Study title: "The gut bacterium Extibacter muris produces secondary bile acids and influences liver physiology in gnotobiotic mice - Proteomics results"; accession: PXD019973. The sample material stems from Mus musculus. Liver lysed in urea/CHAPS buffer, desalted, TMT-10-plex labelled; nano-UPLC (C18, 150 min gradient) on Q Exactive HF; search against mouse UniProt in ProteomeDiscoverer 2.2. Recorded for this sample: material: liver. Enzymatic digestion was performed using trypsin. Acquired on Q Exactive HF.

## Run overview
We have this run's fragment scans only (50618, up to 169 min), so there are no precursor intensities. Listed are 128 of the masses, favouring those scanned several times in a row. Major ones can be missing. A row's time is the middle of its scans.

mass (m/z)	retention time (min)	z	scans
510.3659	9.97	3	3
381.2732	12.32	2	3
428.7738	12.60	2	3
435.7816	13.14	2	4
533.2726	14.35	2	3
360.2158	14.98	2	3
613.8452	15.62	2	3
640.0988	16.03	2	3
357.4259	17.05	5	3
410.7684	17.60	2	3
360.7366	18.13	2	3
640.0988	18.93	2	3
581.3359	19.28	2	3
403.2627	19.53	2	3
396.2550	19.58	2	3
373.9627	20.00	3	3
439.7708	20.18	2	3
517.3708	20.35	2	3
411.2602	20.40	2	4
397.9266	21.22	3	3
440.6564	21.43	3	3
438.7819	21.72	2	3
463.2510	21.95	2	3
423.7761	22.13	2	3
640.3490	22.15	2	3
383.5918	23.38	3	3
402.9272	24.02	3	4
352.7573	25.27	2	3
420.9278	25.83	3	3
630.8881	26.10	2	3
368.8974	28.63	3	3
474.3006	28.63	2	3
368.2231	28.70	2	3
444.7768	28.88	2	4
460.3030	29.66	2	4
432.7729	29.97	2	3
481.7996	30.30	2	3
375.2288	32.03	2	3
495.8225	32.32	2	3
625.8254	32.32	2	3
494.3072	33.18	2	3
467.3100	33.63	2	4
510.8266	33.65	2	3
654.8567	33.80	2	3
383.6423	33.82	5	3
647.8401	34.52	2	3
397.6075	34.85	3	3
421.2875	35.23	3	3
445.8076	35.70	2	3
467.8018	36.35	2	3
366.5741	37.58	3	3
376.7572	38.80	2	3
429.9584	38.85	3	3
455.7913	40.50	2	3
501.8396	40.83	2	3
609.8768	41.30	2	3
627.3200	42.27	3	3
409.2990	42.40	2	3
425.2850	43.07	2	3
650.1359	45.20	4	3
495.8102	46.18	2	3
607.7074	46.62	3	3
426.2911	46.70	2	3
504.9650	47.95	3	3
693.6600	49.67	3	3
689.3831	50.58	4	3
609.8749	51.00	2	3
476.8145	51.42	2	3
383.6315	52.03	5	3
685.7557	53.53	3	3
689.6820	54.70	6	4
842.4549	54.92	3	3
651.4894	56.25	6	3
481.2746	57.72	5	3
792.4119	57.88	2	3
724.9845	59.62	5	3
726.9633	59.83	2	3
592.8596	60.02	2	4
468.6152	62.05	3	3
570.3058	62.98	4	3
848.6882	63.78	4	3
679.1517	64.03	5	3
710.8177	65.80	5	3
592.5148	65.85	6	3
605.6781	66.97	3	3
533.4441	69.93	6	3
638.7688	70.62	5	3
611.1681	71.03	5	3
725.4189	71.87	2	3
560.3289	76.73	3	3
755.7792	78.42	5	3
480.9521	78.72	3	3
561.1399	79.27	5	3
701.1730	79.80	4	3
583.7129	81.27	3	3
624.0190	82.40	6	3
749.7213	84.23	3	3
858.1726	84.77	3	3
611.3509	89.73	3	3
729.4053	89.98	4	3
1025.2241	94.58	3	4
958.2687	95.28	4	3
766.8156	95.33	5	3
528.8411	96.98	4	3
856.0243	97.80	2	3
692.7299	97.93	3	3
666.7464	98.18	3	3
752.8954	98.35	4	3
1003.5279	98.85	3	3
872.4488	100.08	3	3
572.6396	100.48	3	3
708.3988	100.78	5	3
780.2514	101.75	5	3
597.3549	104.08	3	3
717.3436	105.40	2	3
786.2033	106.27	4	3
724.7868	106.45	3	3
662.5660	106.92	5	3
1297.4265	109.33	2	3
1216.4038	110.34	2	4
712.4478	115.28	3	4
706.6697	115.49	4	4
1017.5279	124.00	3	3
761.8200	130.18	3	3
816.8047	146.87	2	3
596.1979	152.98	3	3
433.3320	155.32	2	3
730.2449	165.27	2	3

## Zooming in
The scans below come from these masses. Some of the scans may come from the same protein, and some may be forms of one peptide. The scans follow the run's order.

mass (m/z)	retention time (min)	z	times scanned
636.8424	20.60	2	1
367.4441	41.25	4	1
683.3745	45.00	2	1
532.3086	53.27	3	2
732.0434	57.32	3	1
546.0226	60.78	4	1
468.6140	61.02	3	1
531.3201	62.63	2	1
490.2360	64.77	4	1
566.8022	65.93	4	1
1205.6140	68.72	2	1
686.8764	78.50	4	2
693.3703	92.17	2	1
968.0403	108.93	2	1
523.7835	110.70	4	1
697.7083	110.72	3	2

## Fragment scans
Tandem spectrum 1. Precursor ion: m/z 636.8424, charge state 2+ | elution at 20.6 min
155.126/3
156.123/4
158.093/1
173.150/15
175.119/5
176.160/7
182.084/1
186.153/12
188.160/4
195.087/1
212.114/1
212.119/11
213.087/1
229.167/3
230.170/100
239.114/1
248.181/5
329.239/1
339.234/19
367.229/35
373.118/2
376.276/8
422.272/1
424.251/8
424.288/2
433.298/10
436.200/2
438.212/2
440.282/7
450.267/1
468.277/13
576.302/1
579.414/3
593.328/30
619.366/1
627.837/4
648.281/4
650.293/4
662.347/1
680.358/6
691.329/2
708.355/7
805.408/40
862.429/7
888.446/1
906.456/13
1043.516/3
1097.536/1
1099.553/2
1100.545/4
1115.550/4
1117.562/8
Call: [TMT6plex]-HTPDC[Carbamidomethyl]GK[TMT6plex]
Assignment confidence: 0.99
From: Betaine--homocysteine S-methyltransferase 1 (Bhmt, O35490) (or a close relative)
Annotation:
* 376.276 = y1
* 433.298 = y2
* 593.328 = y3
* 708.355 = y4
* 805.408 = y5
* 906.456 = y6
* 367.229 = b1
* 468.277 = b2
* 680.358 = b4
* 576.302 = y3-NH3
* 691.329 = y4-NH3
* 888.446 = y6-H2O
* 450.267 = b2-H2O
* 662.347 = b4-H2O
* 339.234 = a1
* 440.282 = a2
* 627.837 = precursor-H2O^2
* 213.087 = internal PD
* 373.118 = internal PDC[Carbamidomethyl]
* 230.170 = whole tag

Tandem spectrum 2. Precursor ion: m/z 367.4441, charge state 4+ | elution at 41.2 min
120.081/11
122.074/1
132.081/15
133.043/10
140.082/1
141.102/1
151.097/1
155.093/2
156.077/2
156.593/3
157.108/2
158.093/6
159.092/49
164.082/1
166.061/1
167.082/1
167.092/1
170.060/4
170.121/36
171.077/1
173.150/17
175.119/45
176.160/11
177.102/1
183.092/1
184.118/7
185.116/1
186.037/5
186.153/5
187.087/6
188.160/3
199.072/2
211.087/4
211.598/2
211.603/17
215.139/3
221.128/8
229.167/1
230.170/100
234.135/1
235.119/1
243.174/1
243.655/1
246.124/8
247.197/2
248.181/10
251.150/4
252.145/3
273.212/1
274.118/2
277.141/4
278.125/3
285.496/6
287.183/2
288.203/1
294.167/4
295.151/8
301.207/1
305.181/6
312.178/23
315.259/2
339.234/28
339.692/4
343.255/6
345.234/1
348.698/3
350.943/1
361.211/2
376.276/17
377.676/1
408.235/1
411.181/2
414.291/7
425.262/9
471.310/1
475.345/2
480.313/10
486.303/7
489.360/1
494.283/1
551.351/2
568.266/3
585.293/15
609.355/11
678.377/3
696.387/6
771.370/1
Call: [TMT6plex]-HLESWC[Carbamidomethyl]IHR
Assignment confidence: 0.99
From: NADH dehydrogenase [ubiquinone] 1 beta subcomplex subunit 9 (Ndufb9, Q9CQJ8)
Annotation:
* 175.119 = y1
* 312.178 = y2
* 156.593 = y2^2
* 425.262 = y3
* 585.293 = y4
* 771.370 = y5
* 184.118 = b1^2
* 480.313 = b2
* 609.355 = b3
* 305.181 = b3^2
* 696.387 = b4
* 348.698 = b4^2
* 157.108 = y1-H2O
* 158.093 = y1-NH3
* 294.167 = y2-H2O
* 295.151 = y2-NH3
* 408.235 = y3-NH3
* 568.266 = y4-NH3
* 377.676 = y5-NH3^2
* 678.377 = b4-H2O
* 339.692 = b4-H2O^2
* 339.234 = a1
* 411.181 = internal C[Carbamidomethyl]IH
* 133.043 = Imm-C(cam)
* 159.092 = Imm-W
* 230.170 = whole tag

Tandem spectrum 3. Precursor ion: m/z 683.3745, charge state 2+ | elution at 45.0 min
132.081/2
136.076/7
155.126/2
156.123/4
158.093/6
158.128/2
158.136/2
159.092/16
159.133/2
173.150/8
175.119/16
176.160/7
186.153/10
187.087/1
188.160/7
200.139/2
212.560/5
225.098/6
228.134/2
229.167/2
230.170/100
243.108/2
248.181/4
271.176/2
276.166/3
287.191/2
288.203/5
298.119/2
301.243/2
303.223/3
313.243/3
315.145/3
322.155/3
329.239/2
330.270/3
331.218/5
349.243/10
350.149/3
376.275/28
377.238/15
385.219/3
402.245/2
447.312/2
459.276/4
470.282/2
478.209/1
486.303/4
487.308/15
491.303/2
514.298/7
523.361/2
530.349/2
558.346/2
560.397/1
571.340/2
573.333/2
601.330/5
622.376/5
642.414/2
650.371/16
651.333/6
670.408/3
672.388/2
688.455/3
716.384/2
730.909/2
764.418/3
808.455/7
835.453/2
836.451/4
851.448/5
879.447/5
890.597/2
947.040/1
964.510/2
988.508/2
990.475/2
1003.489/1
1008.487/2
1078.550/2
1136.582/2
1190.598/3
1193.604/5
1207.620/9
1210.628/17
Call: K[TMT6plex]EYWQNLR
Assignment confidence: 0.90
From: Betaine--homocysteine S-methyltransferase 1 (Bhmt, O35490)
Annotation:
* 175.119 = y1
* 288.203 = y2
* 402.245 = y3
* 716.384 = y5
* 879.447 = y6
* 1008.487 = y7
* 487.308 = b2
* 650.371 = b3
* 836.451 = b4
* 964.510 = b5
* 1078.550 = b6
* 158.093 = y1-NH3
* 271.176 = y2-NH3
* 385.219 = y3-NH3
* 990.475 = y7-H2O
* 470.282 = b2-NH3
* 330.270 = a1
* 622.376 = a3
* 808.455 = a4
* 478.209 = internal YWQ
* 136.076 = Imm-Y
* 159.092 = Imm-W
* 230.170 = whole tag

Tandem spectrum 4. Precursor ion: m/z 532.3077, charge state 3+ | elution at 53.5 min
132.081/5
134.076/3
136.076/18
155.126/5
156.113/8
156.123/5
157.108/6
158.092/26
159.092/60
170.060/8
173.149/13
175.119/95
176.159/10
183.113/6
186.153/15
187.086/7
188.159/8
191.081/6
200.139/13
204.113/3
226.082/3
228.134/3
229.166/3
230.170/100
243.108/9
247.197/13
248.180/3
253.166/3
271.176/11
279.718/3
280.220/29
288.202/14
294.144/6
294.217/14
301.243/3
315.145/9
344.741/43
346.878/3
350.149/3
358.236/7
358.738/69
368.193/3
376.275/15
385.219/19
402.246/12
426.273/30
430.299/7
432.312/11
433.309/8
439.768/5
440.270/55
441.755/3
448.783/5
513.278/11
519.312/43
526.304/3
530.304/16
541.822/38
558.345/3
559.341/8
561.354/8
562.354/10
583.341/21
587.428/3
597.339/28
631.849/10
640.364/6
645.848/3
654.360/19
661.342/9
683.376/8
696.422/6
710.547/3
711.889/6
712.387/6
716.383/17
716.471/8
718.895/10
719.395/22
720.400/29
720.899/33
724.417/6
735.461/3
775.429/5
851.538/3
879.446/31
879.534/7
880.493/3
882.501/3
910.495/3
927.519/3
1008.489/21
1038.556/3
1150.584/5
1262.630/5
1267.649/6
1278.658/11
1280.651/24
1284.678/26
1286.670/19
Against scan 3, this peptide measures about 229.17 Da heavier. The peaks in common include scan 3's y1, y2, y3, y5, y6 and y7. Moved by the same mass: that scan's b2 to 716.471, b3 to 879.534.
Call: [TMT6plex]-K[TMT6plex]EYWQNLR
Assignment confidence: 0.99
From: Betaine--homocysteine S-methyltransferase 1 (Bhmt, O35490)
Annotation:
* 175.119 = y1
* 288.202 = y2
* 402.246 = y3
* 530.304 = y4
* 716.383 = y5
* 879.446 = y6
* 1008.489 = y7
* 587.428 = b1
* 294.217 = b1^2
* 716.471 = b2
* 358.738 = b2^2
* 879.534 = b3
* 440.270 = b3^2
* 597.339 = b5^2
* 654.360 = b6^2
* 157.108 = y1-H2O
* 158.092 = y1-NH3
* 271.176 = y2-NH3
* 385.219 = y3-NH3
* 513.278 = y4-NH3
* 645.848 = b6-NH3^2
* 851.538 = a3
* 526.304 = precursor-H2O^3
* 136.076 = Imm-Y
* 159.092 = Imm-W
* 230.170 = whole tag

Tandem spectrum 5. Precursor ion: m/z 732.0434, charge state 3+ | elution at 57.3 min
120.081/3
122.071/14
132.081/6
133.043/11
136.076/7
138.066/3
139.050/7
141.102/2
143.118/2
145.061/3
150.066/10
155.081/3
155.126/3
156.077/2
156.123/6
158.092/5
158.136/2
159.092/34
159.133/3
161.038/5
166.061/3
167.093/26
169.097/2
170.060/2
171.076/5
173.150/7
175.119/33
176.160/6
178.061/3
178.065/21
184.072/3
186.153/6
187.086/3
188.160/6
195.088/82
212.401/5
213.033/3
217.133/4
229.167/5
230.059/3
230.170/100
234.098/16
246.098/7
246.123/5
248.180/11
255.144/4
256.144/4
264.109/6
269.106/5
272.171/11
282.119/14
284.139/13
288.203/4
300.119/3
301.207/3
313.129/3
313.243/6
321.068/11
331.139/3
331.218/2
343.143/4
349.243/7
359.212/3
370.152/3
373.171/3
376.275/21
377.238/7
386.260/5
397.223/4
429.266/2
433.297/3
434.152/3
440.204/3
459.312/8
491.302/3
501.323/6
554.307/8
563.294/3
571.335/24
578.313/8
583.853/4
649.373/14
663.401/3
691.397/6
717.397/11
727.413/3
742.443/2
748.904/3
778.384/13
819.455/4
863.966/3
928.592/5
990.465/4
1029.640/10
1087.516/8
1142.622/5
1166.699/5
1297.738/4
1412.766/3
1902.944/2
Call: HGSWGSGLDMHTK[TMT6plex]PWIR
Assignment confidence: 0.99
From: Betaine--homocysteine S-methyltransferase 1 (Bhmt, O35490)
Annotation:
* 175.119 = y1
* 288.203 = y2
* 571.335 = y4
* 928.592 = y5
* 1029.640 = y6
* 1166.699 = y7
* 583.853 = y7^2
* 1297.738 = y8
* 649.373 = y8^2
* 1412.766 = y9
* 863.966 = y13^2
* 195.088 = b2
* 282.119 = b3
* 158.092 = y1-NH3
* 554.307 = y4-NH3
* 264.109 = b3-H2O
* 167.093 = a2
* 313.129 = internal GSW-H2O
* 331.139 = internal GSW
* 370.152 = internal MHT
* 373.171 = internal SGLD
* 397.223 = internal PWI
* 727.413 = internal MHTK[TMT6plex]
* 742.443 = internal TK[TMT6plex]PW
* 159.092 = Imm-W
* 230.170 = whole tag

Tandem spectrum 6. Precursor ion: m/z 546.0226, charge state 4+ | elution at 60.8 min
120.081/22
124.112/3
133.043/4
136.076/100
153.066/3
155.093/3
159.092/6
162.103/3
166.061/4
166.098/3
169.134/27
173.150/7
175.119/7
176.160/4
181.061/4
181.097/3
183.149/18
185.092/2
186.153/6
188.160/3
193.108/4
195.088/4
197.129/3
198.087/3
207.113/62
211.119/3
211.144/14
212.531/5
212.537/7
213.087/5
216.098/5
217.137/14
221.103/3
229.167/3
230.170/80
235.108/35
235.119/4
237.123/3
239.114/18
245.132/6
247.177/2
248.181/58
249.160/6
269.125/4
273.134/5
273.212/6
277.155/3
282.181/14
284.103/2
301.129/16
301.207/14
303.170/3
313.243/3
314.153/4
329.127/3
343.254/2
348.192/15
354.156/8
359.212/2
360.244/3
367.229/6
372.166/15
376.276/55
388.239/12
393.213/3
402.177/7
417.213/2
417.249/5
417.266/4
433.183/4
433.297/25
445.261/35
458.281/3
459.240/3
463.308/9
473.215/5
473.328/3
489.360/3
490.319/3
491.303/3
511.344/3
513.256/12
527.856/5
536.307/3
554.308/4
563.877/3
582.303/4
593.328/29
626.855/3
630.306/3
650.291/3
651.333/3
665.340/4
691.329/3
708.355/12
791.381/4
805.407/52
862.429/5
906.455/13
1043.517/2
Relative to scan 1, the neutral mass is about 908.39 Da heavier. Shared peaks include scan 1's y1, y2, y3, y4, y5 and y6.
Call: AYLMSQPLAYHTPDC[Carbamidomethyl]GK[TMT6plex]
Assignment confidence: 0.99
From: Betaine--homocysteine S-methyltransferase 1 (Bhmt, O35490)
Annotation:
* 376.276 = y1
* 433.297 = y2
* 593.328 = y3
* 708.355 = y4
* 805.407 = y5
* 906.455 = y6
* 1043.517 = y7
* 235.108 = b2
* 348.192 = b3
* 791.381 = b7
* 691.329 = y4-NH3
* 513.256 = y7-H2O^2
* 630.306 = y9-H2O^2
* 207.113 = a2
* 282.181 = internal PLA
* 372.166 = internal AYH
* 402.177 = internal YHT
* 473.215 = internal AYHT
* 582.303 = internal PLAYH
* 133.043 = Imm-C(cam)
* 136.076 = Imm-Y
* 230.170 = whole tag

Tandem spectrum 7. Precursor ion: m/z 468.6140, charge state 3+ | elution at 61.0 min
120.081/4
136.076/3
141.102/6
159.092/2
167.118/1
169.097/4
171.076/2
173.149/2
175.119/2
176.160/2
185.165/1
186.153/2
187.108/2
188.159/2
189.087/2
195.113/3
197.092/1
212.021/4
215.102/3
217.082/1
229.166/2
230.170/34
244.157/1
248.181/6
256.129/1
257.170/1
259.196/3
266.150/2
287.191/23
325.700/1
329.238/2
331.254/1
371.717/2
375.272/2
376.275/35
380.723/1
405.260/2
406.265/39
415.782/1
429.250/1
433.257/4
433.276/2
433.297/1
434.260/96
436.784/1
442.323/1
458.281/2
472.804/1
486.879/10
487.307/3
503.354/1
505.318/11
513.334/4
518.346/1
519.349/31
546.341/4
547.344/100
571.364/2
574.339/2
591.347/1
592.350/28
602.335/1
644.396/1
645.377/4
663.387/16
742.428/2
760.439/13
Call: [TMT6plex]-GFLPPASEK[TMT6plex]
Assignment confidence: 0.99
From: Betaine--homocysteine S-methyltransferase 1 (Bhmt, O35490) (or a close relative)
Annotation:
* 376.275 = y1
* 505.318 = y2
* 592.350 = y3
* 663.387 = y4
* 760.439 = y5
* 380.723 = y5^2
* 429.250 = y6^2
* 287.191 = b1
* 434.260 = b2
* 547.344 = b3
* 644.396 = b4
* 487.307 = y2-H2O
* 244.157 = y2-H2O^2
* 574.339 = y3-H2O
* 645.377 = y4-H2O
* 742.428 = y5-H2O
* 371.717 = y5-H2O^2
* 259.196 = a1
* 406.265 = a2
* 519.349 = a3
* 141.102 = internal PA-CO
* 167.118 = internal PP-CO
* 169.097 = internal PA
* 189.087 = internal SE-CO
* 195.113 = internal PP
* 217.082 = internal SE
* 256.129 = internal PAS
* 266.150 = internal PPA
* 120.081 = Imm-F
* 230.170 = whole tag

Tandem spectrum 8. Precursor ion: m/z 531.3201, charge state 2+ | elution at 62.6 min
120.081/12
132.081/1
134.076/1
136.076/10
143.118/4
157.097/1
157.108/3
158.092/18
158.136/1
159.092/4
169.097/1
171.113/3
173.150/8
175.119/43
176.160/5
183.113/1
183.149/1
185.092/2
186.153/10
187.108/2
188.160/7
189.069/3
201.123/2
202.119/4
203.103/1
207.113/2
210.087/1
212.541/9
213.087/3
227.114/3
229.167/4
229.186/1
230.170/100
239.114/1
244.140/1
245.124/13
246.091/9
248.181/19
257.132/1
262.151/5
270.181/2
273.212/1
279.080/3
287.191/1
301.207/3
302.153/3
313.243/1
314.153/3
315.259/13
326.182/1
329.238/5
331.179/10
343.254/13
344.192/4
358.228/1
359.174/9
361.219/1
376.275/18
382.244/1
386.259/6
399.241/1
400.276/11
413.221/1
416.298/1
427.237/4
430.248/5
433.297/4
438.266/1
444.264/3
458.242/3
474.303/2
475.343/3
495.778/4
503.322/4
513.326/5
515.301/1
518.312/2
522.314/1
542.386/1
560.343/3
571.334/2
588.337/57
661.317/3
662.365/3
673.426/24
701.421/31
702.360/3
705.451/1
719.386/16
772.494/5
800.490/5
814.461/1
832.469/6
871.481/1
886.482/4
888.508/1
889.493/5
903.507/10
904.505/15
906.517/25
Call: [TMT6plex]-LGMGLVSR
Assignment confidence: 0.99
From: ADP-ribosylation factor GTPase-activating protein 2 (Arfgap2, Q99K28)
Annotation:
* 175.119 = y1
* 262.151 = y2
* 361.219 = y3
* 474.303 = y4
* 662.365 = y6
* 719.386 = y7
* 343.254 = b1
* 400.276 = b2
* 588.337 = b4
* 701.421 = b5
* 800.490 = b6
* 157.108 = y1-H2O
* 158.092 = y1-NH3
* 244.140 = y2-H2O
* 245.124 = y2-NH3
* 344.192 = y3-NH3
* 702.360 = y7-NH3
* 315.259 = a1
* 503.322 = a3
* 560.343 = a4
* 673.426 = a5
* 772.494 = a6
* 522.314 = precursor-H2O^2
* 246.091 = internal GMG
* 270.181 = internal GLV
* 302.153 = internal MGL
* 359.174 = internal GMGL
* 230.170 = whole tag

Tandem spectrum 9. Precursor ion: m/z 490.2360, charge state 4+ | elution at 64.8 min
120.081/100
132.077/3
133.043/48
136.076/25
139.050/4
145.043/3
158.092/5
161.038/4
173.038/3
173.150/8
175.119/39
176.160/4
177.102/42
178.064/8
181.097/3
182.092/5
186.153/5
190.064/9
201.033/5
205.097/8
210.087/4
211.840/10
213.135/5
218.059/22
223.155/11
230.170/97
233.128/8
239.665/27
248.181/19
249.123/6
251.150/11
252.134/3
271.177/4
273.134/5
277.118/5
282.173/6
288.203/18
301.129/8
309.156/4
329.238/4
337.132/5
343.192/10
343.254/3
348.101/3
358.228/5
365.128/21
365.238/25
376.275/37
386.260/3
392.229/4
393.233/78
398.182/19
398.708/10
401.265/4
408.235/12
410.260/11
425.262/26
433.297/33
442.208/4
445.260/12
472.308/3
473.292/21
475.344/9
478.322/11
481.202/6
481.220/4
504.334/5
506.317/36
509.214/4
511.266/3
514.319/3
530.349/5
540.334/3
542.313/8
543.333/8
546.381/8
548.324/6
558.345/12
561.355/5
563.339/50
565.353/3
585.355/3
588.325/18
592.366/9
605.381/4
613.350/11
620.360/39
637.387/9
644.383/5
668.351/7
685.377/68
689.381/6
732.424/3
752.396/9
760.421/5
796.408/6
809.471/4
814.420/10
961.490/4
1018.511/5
Call: [TMT6plex]-YIGGC[Carbamidomethyl]C[Carbamidomethyl]GFEPYHIR
Assignment confidence: 0.99
From: Betaine--homocysteine S-methyltransferase 1 (Bhmt, O35490) (or a close relative)
Annotation:
* 175.119 = y1
* 288.203 = y2
* 425.262 = y3
* 213.135 = y3^2
* 588.325 = y4
* 685.377 = y5
* 343.192 = y5^2
* 814.420 = y6
* 961.490 = y7
* 1018.511 = y8
* 393.233 = b1
* 506.317 = b2
* 563.339 = b3
* 620.360 = b4
* 158.092 = y1-NH3
* 271.177 = y2-NH3
* 408.235 = y3-NH3
* 668.351 = y5-NH3
* 796.408 = y6-H2O
* 398.708 = y6-H2O^2
* 365.238 = a1
* 478.322 = a2
* 592.366 = a4
* 177.102 = internal GF-CO
* 190.064 = internal GC[Carbamidomethyl]-CO
* 205.097 = internal GF
* 218.059 = internal GC[Carbamidomethyl]
* 223.155 = internal HI-CO
* 249.123 = internal FE-CO
* 251.150 = internal HI
* 273.134 = internal YH-CO
* 277.118 = internal FE
* 301.129 = internal YH
* 365.128 = internal C[Carbamidomethyl]GF
* 398.182 = internal PYH
* 511.266 = internal PYHI
* 120.081 = Imm-F
* 133.043 = Imm-C(cam)
* 136.076 = Imm-Y
* 230.170 = whole tag

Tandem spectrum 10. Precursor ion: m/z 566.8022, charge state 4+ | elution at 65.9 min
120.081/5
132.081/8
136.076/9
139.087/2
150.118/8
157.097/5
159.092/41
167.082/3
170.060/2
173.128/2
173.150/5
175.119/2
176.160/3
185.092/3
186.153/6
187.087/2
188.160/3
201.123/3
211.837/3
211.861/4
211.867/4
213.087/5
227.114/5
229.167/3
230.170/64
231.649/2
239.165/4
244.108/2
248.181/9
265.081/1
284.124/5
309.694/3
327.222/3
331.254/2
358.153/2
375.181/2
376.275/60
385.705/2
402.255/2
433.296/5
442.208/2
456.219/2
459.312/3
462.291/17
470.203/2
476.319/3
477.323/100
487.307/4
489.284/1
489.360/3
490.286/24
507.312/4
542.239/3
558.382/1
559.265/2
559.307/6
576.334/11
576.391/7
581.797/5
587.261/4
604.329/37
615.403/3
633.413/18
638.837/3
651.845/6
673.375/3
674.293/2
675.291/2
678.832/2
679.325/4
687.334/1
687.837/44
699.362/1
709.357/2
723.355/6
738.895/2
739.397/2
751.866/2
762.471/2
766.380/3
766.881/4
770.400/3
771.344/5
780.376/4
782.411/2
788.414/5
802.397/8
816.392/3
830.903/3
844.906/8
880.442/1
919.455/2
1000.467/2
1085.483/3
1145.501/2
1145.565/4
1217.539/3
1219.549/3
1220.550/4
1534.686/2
Call: [TMT6plex]-PYNPSMSRPDAWGVTK[TMT6plex]
Assignment confidence: 0.99
From: Betaine--homocysteine S-methyltransferase 1 (Bhmt, O35490)
Annotation:
* 376.275 = y1
* 477.323 = y2
* 239.165 = y2^2
* 576.391 = y3
* 633.413 = y4
* 673.375 = y10^2
* 738.895 = y11^2
* 782.411 = y12^2
* 327.222 = b1
* 490.286 = b2
* 604.329 = b3
* 788.414 = b5
* 919.455 = b6
* 581.797 = b8^2
* 687.837 = b10^2
* 723.355 = b11^2
* 816.392 = b12^2
* 844.906 = b13^2
* 459.312 = y2-H2O
* 558.382 = y3-H2O
* 615.403 = y4-H2O
* 770.400 = b5-H2O
* 1145.565 = b8-NH3
* 678.832 = b10-H2O^2
* 679.325 = b10-NH3^2
* 462.291 = a2
* 576.334 = a3
* 157.097 = internal GV
* 167.082 = internal PS-H2O
* 173.128 = internal VT-CO
* 185.092 = internal PS
* 201.123 = internal VT
* 213.087 = internal PD
* 244.108 = internal WG
* 284.124 = internal PDA
* 375.181 = internal MSR
* 456.219 = internal SRPD
* 470.203 = internal PDAW
* 559.265 = internal PSMSR
* 136.076 = Imm-Y
* 159.092 = Imm-W
* 230.170 = whole tag
* 739.397 = y11^2 isotope

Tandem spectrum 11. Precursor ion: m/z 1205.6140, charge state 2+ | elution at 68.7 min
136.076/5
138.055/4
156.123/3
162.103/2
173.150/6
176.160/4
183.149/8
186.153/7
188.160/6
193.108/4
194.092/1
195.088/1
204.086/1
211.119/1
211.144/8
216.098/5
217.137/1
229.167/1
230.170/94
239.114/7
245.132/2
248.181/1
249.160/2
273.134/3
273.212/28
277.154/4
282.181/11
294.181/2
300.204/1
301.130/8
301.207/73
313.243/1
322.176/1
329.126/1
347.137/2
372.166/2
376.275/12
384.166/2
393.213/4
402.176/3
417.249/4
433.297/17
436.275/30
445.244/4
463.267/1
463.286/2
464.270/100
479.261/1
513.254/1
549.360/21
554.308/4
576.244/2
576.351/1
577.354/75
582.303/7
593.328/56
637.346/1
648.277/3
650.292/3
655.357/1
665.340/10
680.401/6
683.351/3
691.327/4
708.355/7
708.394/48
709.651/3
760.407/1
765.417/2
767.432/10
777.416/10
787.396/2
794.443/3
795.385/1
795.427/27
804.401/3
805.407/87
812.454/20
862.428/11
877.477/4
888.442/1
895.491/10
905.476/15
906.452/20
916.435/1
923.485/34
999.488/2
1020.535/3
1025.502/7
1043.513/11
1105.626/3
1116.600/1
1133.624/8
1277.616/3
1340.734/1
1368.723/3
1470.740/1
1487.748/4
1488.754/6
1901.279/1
Against scan 6, the neutral mass is about 229.15 Da heavier. Shared peaks include scan 6's y1, y2, y3, y4, y5, y6 and y7. Moved by the same mass: scan 6's b2 to 464.270, b3 to 577.354, b7 to 1020.535.
Call: [TMT6plex]-AYLMSQPLAYHTPDC[Carbamidomethyl]GK[TMT6plex]
Assignment confidence: 0.99
From: Betaine--homocysteine S-methyltransferase 1 (Bhmt, O35490)
Annotation:
* 376.275 = y1
* 433.297 = y2
* 593.328 = y3
* 708.355 = y4
* 805.407 = y5
* 906.452 = y6
* 1043.513 = y7
* 1277.616 = y9
* 1487.748 = y11
* 301.207 = b1
* 464.270 = b2
* 577.354 = b3
* 708.394 = b4
* 795.427 = b5
* 923.485 = b6
* 1020.535 = b7
* 1133.624 = b8
* 691.327 = y4-NH3
* 787.396 = y5-H2O
* 888.442 = y6-H2O
* 1025.502 = y7-H2O
* 777.416 = b5-H2O
* 905.476 = b6-H2O
* 1116.600 = b8-NH3
* 273.212 = a1
* 436.275 = a2
* 549.360 = a3
* 680.401 = a4
* 767.432 = a5
* 895.491 = a6
* 1105.626 = a8
* 183.149 = internal PL-CO
* 211.119 = internal HT-CO
* 211.144 = internal PL
* 216.098 = internal SQ
* 217.137 = internal LM-CO
* 239.114 = internal HT
* 245.132 = internal LM
* 249.160 = internal YL-CO
* 273.134 = internal YH-CO
* 277.154 = internal YL
* 282.181 = internal PLA
* 301.130 = internal YH
* 329.126 = internal MSQ-H2O
* 347.137 = internal MSQ
* 372.166 = internal AYH
* 384.166 = internal YHT-H2O
* 402.176 = internal YHT
* 445.244 = internal PLAY
* 582.303 = internal PLAYH
* 683.351 = internal PLAYHT
* 136.076 = Imm-Y
* 230.170 = whole tag
* 1488.754 = y11 isotope

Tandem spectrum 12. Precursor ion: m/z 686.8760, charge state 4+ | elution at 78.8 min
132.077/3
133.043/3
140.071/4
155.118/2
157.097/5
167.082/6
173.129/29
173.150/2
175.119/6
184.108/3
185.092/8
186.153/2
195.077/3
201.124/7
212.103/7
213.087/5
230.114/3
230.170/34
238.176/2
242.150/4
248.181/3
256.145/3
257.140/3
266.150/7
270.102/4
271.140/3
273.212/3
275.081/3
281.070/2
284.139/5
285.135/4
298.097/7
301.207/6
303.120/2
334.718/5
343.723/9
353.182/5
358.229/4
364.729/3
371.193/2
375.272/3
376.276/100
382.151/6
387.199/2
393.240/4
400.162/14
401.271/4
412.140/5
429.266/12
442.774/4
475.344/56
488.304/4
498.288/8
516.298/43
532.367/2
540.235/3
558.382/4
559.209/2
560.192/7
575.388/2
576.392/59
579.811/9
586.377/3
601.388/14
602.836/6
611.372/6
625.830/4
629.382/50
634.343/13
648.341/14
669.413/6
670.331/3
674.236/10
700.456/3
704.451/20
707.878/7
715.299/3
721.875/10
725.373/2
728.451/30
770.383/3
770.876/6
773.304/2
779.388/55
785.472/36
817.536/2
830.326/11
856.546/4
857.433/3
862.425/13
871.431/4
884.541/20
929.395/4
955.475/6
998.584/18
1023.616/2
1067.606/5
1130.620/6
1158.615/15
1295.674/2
Call: [TMT6plex]-AGASIVGVNC[Carbamidomethyl]HFDPSVSLQTVK[TMT6plex]
Assignment confidence: 0.99
From: Betaine--homocysteine S-methyltransferase 1 (Bhmt, O35490)
Annotation:
* 376.276 = y1
* 475.344 = y2
* 238.176 = y2^2
* 576.392 = y3
* 704.451 = y4
* 817.536 = y5
* 579.811 = y19^4
* 301.207 = b1
* 358.229 = b2
* 429.266 = b3
* 516.298 = b4
* 629.382 = b5
* 728.451 = b6
* 785.472 = b7
* 884.541 = b8
* 998.584 = b9
* 1158.615 = b10
* 1295.674 = b11
* 648.341 = b11^2
* 721.875 = b12^2
* 779.388 = b13^2
* 871.431 = b15^2
* 558.382 = y3-H2O
* 343.723 = y4-H2O^2
* 498.288 = b4-H2O
* 611.372 = b5-H2O
* 770.383 = b13-H2O^2
* 770.876 = b13-NH3^2
* 862.425 = b15-H2O^2
* 955.475 = b17-H2O^2
* 273.212 = a1
* 401.271 = a3
* 488.304 = a4
* 601.388 = a5
* 700.456 = a6
* 856.546 = a8
* 1130.620 = a10
* 157.097 = internal VG
* 167.082 = internal PS-H2O
* 173.129 = internal SI-CO
* 185.092 = internal PS
* 201.124 = internal SI
* 212.103 = internal QT-H2O
* 213.087 = internal DP
* 230.114 = internal QT
* 242.150 = internal LQ
* 257.140 = internal HF-CO
* 270.102 = internal C[Carbamidomethyl]H-CO
* 271.140 = internal GVN
* 275.081 = internal NC[Carbamidomethyl]
* 285.135 = internal HF
* 298.097 = internal C[Carbamidomethyl]H
* 371.193 = internal PSVS
* 400.162 = internal HFD
* 412.140 = internal NC[Carbamidomethyl]H
* 559.209 = internal NC[Carbamidomethyl]HF
* 560.192 = internal C[Carbamidomethyl]HFD
* 133.043 = Imm-C(cam)
* 230.170 = whole tag

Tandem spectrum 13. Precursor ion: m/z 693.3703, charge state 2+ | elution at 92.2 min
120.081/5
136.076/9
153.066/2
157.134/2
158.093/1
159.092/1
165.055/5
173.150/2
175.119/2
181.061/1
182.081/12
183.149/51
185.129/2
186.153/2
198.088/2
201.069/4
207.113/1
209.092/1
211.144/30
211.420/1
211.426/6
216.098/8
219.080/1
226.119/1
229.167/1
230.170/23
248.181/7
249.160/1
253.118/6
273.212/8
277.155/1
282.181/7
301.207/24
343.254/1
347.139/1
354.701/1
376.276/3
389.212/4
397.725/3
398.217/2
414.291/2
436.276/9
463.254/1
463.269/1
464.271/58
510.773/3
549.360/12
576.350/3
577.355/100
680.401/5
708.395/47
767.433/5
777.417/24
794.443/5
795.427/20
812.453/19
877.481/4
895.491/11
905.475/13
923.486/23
Compared with scan 11, this peptide measures about 1024.49 Da lighter. Recurring here: scan 11's b1, b2, b3, b4, b5 and b6. Shifted by that mass: scan 11's y11 to 463.254 (y4 here).
Call: [TMT6plex]-AYLMSQPLAY
Assignment confidence: 0.99
From: Betaine--homocysteine S-methyltransferase 1 (Bhmt, O35490)
Annotation:
* 182.081 = y1
* 253.118 = y2
* 463.254 = y4
* 301.207 = b1
* 464.271 = b2
* 577.355 = b3
* 708.395 = b4
* 795.427 = b5
* 923.486 = b6
* 777.417 = b5-H2O
* 905.475 = b6-H2O
* 273.212 = a1
* 436.276 = a2
* 549.360 = a3
* 680.401 = a4
* 767.433 = a5
* 895.491 = a6
* 157.134 = internal LA-CO
* 183.149 = internal PL-CO
* 185.129 = internal LA
* 198.088 = internal SQ-H2O
* 201.069 = internal MS-H2O
* 211.144 = internal PL
* 216.098 = internal SQ
* 219.080 = internal MS
* 226.119 = internal QP
* 249.160 = internal YL-CO
* 277.155 = internal YL
* 282.181 = internal PLA
* 347.139 = internal MSQ
* 136.076 = Imm-Y
* 230.170 = whole tag

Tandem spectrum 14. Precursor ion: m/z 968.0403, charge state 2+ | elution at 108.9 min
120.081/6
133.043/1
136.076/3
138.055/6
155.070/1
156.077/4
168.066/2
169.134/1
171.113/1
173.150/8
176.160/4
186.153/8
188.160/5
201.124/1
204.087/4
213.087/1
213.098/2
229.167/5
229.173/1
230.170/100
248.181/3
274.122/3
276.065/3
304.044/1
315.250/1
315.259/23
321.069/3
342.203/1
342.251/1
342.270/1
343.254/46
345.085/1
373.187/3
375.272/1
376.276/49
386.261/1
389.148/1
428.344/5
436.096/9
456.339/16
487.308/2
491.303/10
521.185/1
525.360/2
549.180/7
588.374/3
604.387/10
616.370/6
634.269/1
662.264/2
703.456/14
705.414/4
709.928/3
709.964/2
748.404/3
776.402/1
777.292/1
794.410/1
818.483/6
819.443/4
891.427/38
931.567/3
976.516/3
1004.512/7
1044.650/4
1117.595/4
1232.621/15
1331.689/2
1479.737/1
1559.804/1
Call: [TMT6plex]-LIC[Carbamidomethyl]C[Carbamidomethyl]DILDVLDK[TMT6plex]
Assignment confidence: 0.99
From: 14-3-3 protein epsilon (Ywhae, P62259)
Annotation:
* 376.276 = y1
* 491.303 = y2
* 604.387 = y3
* 703.456 = y4
* 818.483 = y5
* 931.567 = y6
* 1044.650 = y7
* 1479.737 = y10
* 343.254 = b1
* 456.339 = b2
* 616.370 = b3
* 776.402 = b4
* 891.427 = b5
* 1004.512 = b6
* 1117.595 = b7
* 1232.621 = b8
* 1331.689 = b9
* 1559.804 = b11
* 315.259 = a1
* 428.344 = a2
* 588.374 = a3
* 748.404 = a4
* 976.516 = a6
* 274.122 = internal IC[Carbamidomethyl]
* 276.065 = internal C[Carbamidomethyl]D
* 321.069 = internal C[Carbamidomethyl]C[Carbamidomethyl]
* 342.203 = internal DIL
* 389.148 = internal C[Carbamidomethyl]DI
* 436.096 = internal C[Carbamidomethyl]C[Carbamidomethyl]D
* 549.180 = internal IC[Carbamidomethyl]C[Carbamidomethyl]D
* 133.043 = Imm-C(cam)
* 230.170 = whole tag

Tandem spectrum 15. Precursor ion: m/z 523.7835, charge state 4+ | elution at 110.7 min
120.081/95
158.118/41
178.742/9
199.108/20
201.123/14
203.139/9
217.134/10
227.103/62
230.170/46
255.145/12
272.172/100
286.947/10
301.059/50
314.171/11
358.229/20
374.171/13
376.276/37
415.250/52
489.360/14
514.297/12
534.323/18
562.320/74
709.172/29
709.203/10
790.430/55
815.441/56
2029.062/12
Call: [TMT6plex]-QGFIDLPEFPFGLEPR picked at isotope +1
Assignment confidence: 0.90
From: Betaine--homocysteine S-methyltransferase 1 (Bhmt, O35490)
Annotation:
* 272.172 = y2
* 514.297 = y4
* 815.441 = y7
* 358.229 = b1
* 415.250 = b2
* 562.320 = b3
* 790.430 = b5
* 255.145 = y2-NH3
* 534.323 = a3
* 199.108 = internal PE-CO
* 227.103 = internal PE
* 374.171 = internal PEF
* 120.081 = Imm-F
* 230.170 = whole tag

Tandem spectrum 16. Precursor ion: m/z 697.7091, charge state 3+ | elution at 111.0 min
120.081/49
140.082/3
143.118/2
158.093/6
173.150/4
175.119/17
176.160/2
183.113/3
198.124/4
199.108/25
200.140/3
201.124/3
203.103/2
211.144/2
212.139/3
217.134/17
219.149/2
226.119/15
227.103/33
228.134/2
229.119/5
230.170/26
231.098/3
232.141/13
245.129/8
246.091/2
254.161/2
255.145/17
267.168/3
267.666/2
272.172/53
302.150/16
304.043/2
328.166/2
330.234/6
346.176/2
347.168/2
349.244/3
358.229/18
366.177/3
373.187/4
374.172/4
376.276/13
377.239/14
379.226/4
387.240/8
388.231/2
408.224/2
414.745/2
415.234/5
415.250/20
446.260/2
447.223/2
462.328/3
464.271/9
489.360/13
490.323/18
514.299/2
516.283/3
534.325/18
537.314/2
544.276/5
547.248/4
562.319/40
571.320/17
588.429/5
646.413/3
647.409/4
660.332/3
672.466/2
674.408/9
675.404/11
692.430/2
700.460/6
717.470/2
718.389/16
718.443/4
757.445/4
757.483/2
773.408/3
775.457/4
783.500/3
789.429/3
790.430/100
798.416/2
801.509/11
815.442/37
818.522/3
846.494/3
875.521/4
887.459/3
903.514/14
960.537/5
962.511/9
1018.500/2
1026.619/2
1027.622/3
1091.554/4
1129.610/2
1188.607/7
Call: [TMT6plex]-QGFIDLPEFPFGLEPR
Assignment confidence: 0.99
From: Betaine--homocysteine S-methyltransferase 1 (Bhmt, O35490)
Annotation:
* 175.119 = y1
* 272.172 = y2
* 514.299 = y4
* 571.320 = y5
* 718.389 = y6
* 815.442 = y7
* 408.224 = y7^2
* 962.511 = y8
* 1091.554 = y9
* 1188.607 = y10
* 358.229 = b1
* 415.250 = b2
* 562.319 = b3
* 675.404 = b4
* 790.430 = b5
* 903.514 = b6
* 1129.610 = b8
* 158.093 = y1-NH3
* 254.161 = y2-H2O
* 255.145 = y2-NH3
* 798.416 = y7-NH3
* 773.408 = b5-NH3
* 330.234 = a1
* 534.325 = a3
* 647.409 = a4
* 875.521 = a6
* 199.108 = internal PE-CO
* 201.124 = internal ID-CO
* 211.144 = internal LP
* 217.134 = internal FP-CO
* 227.103 = internal PE
* 229.119 = internal ID
* 245.129 = internal FP
* 302.150 = internal PFG
* 374.172 = internal PEF
* 415.234 = internal PFGL
* 447.223 = internal FGLE
* 544.276 = internal PFGLE
* 120.081 = Imm-F
* 230.170 = whole tag

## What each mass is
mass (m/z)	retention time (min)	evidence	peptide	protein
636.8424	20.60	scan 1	[TMT6plex]-HTPDC[Carbamidomethyl]GK[TMT6plex]	Bhmt (or a close relative)
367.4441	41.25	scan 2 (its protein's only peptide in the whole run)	[TMT6plex]-HLESWC[Carbamidomethyl]IHR	Ndufb9 (rests on one peptide)
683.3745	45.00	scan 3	K[TMT6plex]EYWQNLR	Bhmt
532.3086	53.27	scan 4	[TMT6plex]-K[TMT6plex]EYWQNLR	Bhmt
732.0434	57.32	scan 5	HGSWGSGLDMHTK[TMT6plex]PWIR	Bhmt
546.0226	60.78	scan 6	AYLMSQPLAYHTPDC[Carbamidomethyl]GK[TMT6plex]	Bhmt
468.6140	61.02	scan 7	[TMT6plex]-GFLPPASEK[TMT6plex]	Bhmt (or a close relative)
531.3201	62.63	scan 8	[TMT6plex]-LGMGLVSR	Arfgap2
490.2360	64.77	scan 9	[TMT6plex]-YIGGC[Carbamidomethyl]C[Carbamidomethyl]GFEPYHIR	Bhmt (or a close relative)
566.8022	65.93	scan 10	[TMT6plex]-PYNPSMSRPDAWGVTK[TMT6plex]	Bhmt
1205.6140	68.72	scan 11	[TMT6plex]-AYLMSQPLAYHTPDC[Carbamidomethyl]GK[TMT6plex]	Bhmt
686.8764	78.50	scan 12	[TMT6plex]-AGASIVGVNC[Carbamidomethyl]HFDPSVSLQTVK[TMT6plex]	Bhmt
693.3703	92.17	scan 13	[TMT6plex]-AYLMSQPLAY	Bhmt
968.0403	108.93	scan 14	[TMT6plex]-LIC[Carbamidomethyl]C[Carbamidomethyl]DILDVLDK[TMT6plex]	Ywhae
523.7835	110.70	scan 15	[TMT6plex]-QGFIDLPEFPFGLEPR picked at isotope +1	Bhmt
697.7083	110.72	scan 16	[TMT6plex]-QGFIDLPEFPFGLEPR	Bhmt

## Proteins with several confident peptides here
- Scans 1, 3, 4, 5, 6, 7, 9, 10, 11, 12, 13, 15 and 16: 10 peptides of Betaine--homocysteine S-methyltransferase 1 (Bhmt, O35490). These scans cover residues 208-229, 242-274, 295-308, 319-344, 349-356 and 362-377 of its 407 residues. 3 of the peptides could also come from a close relative.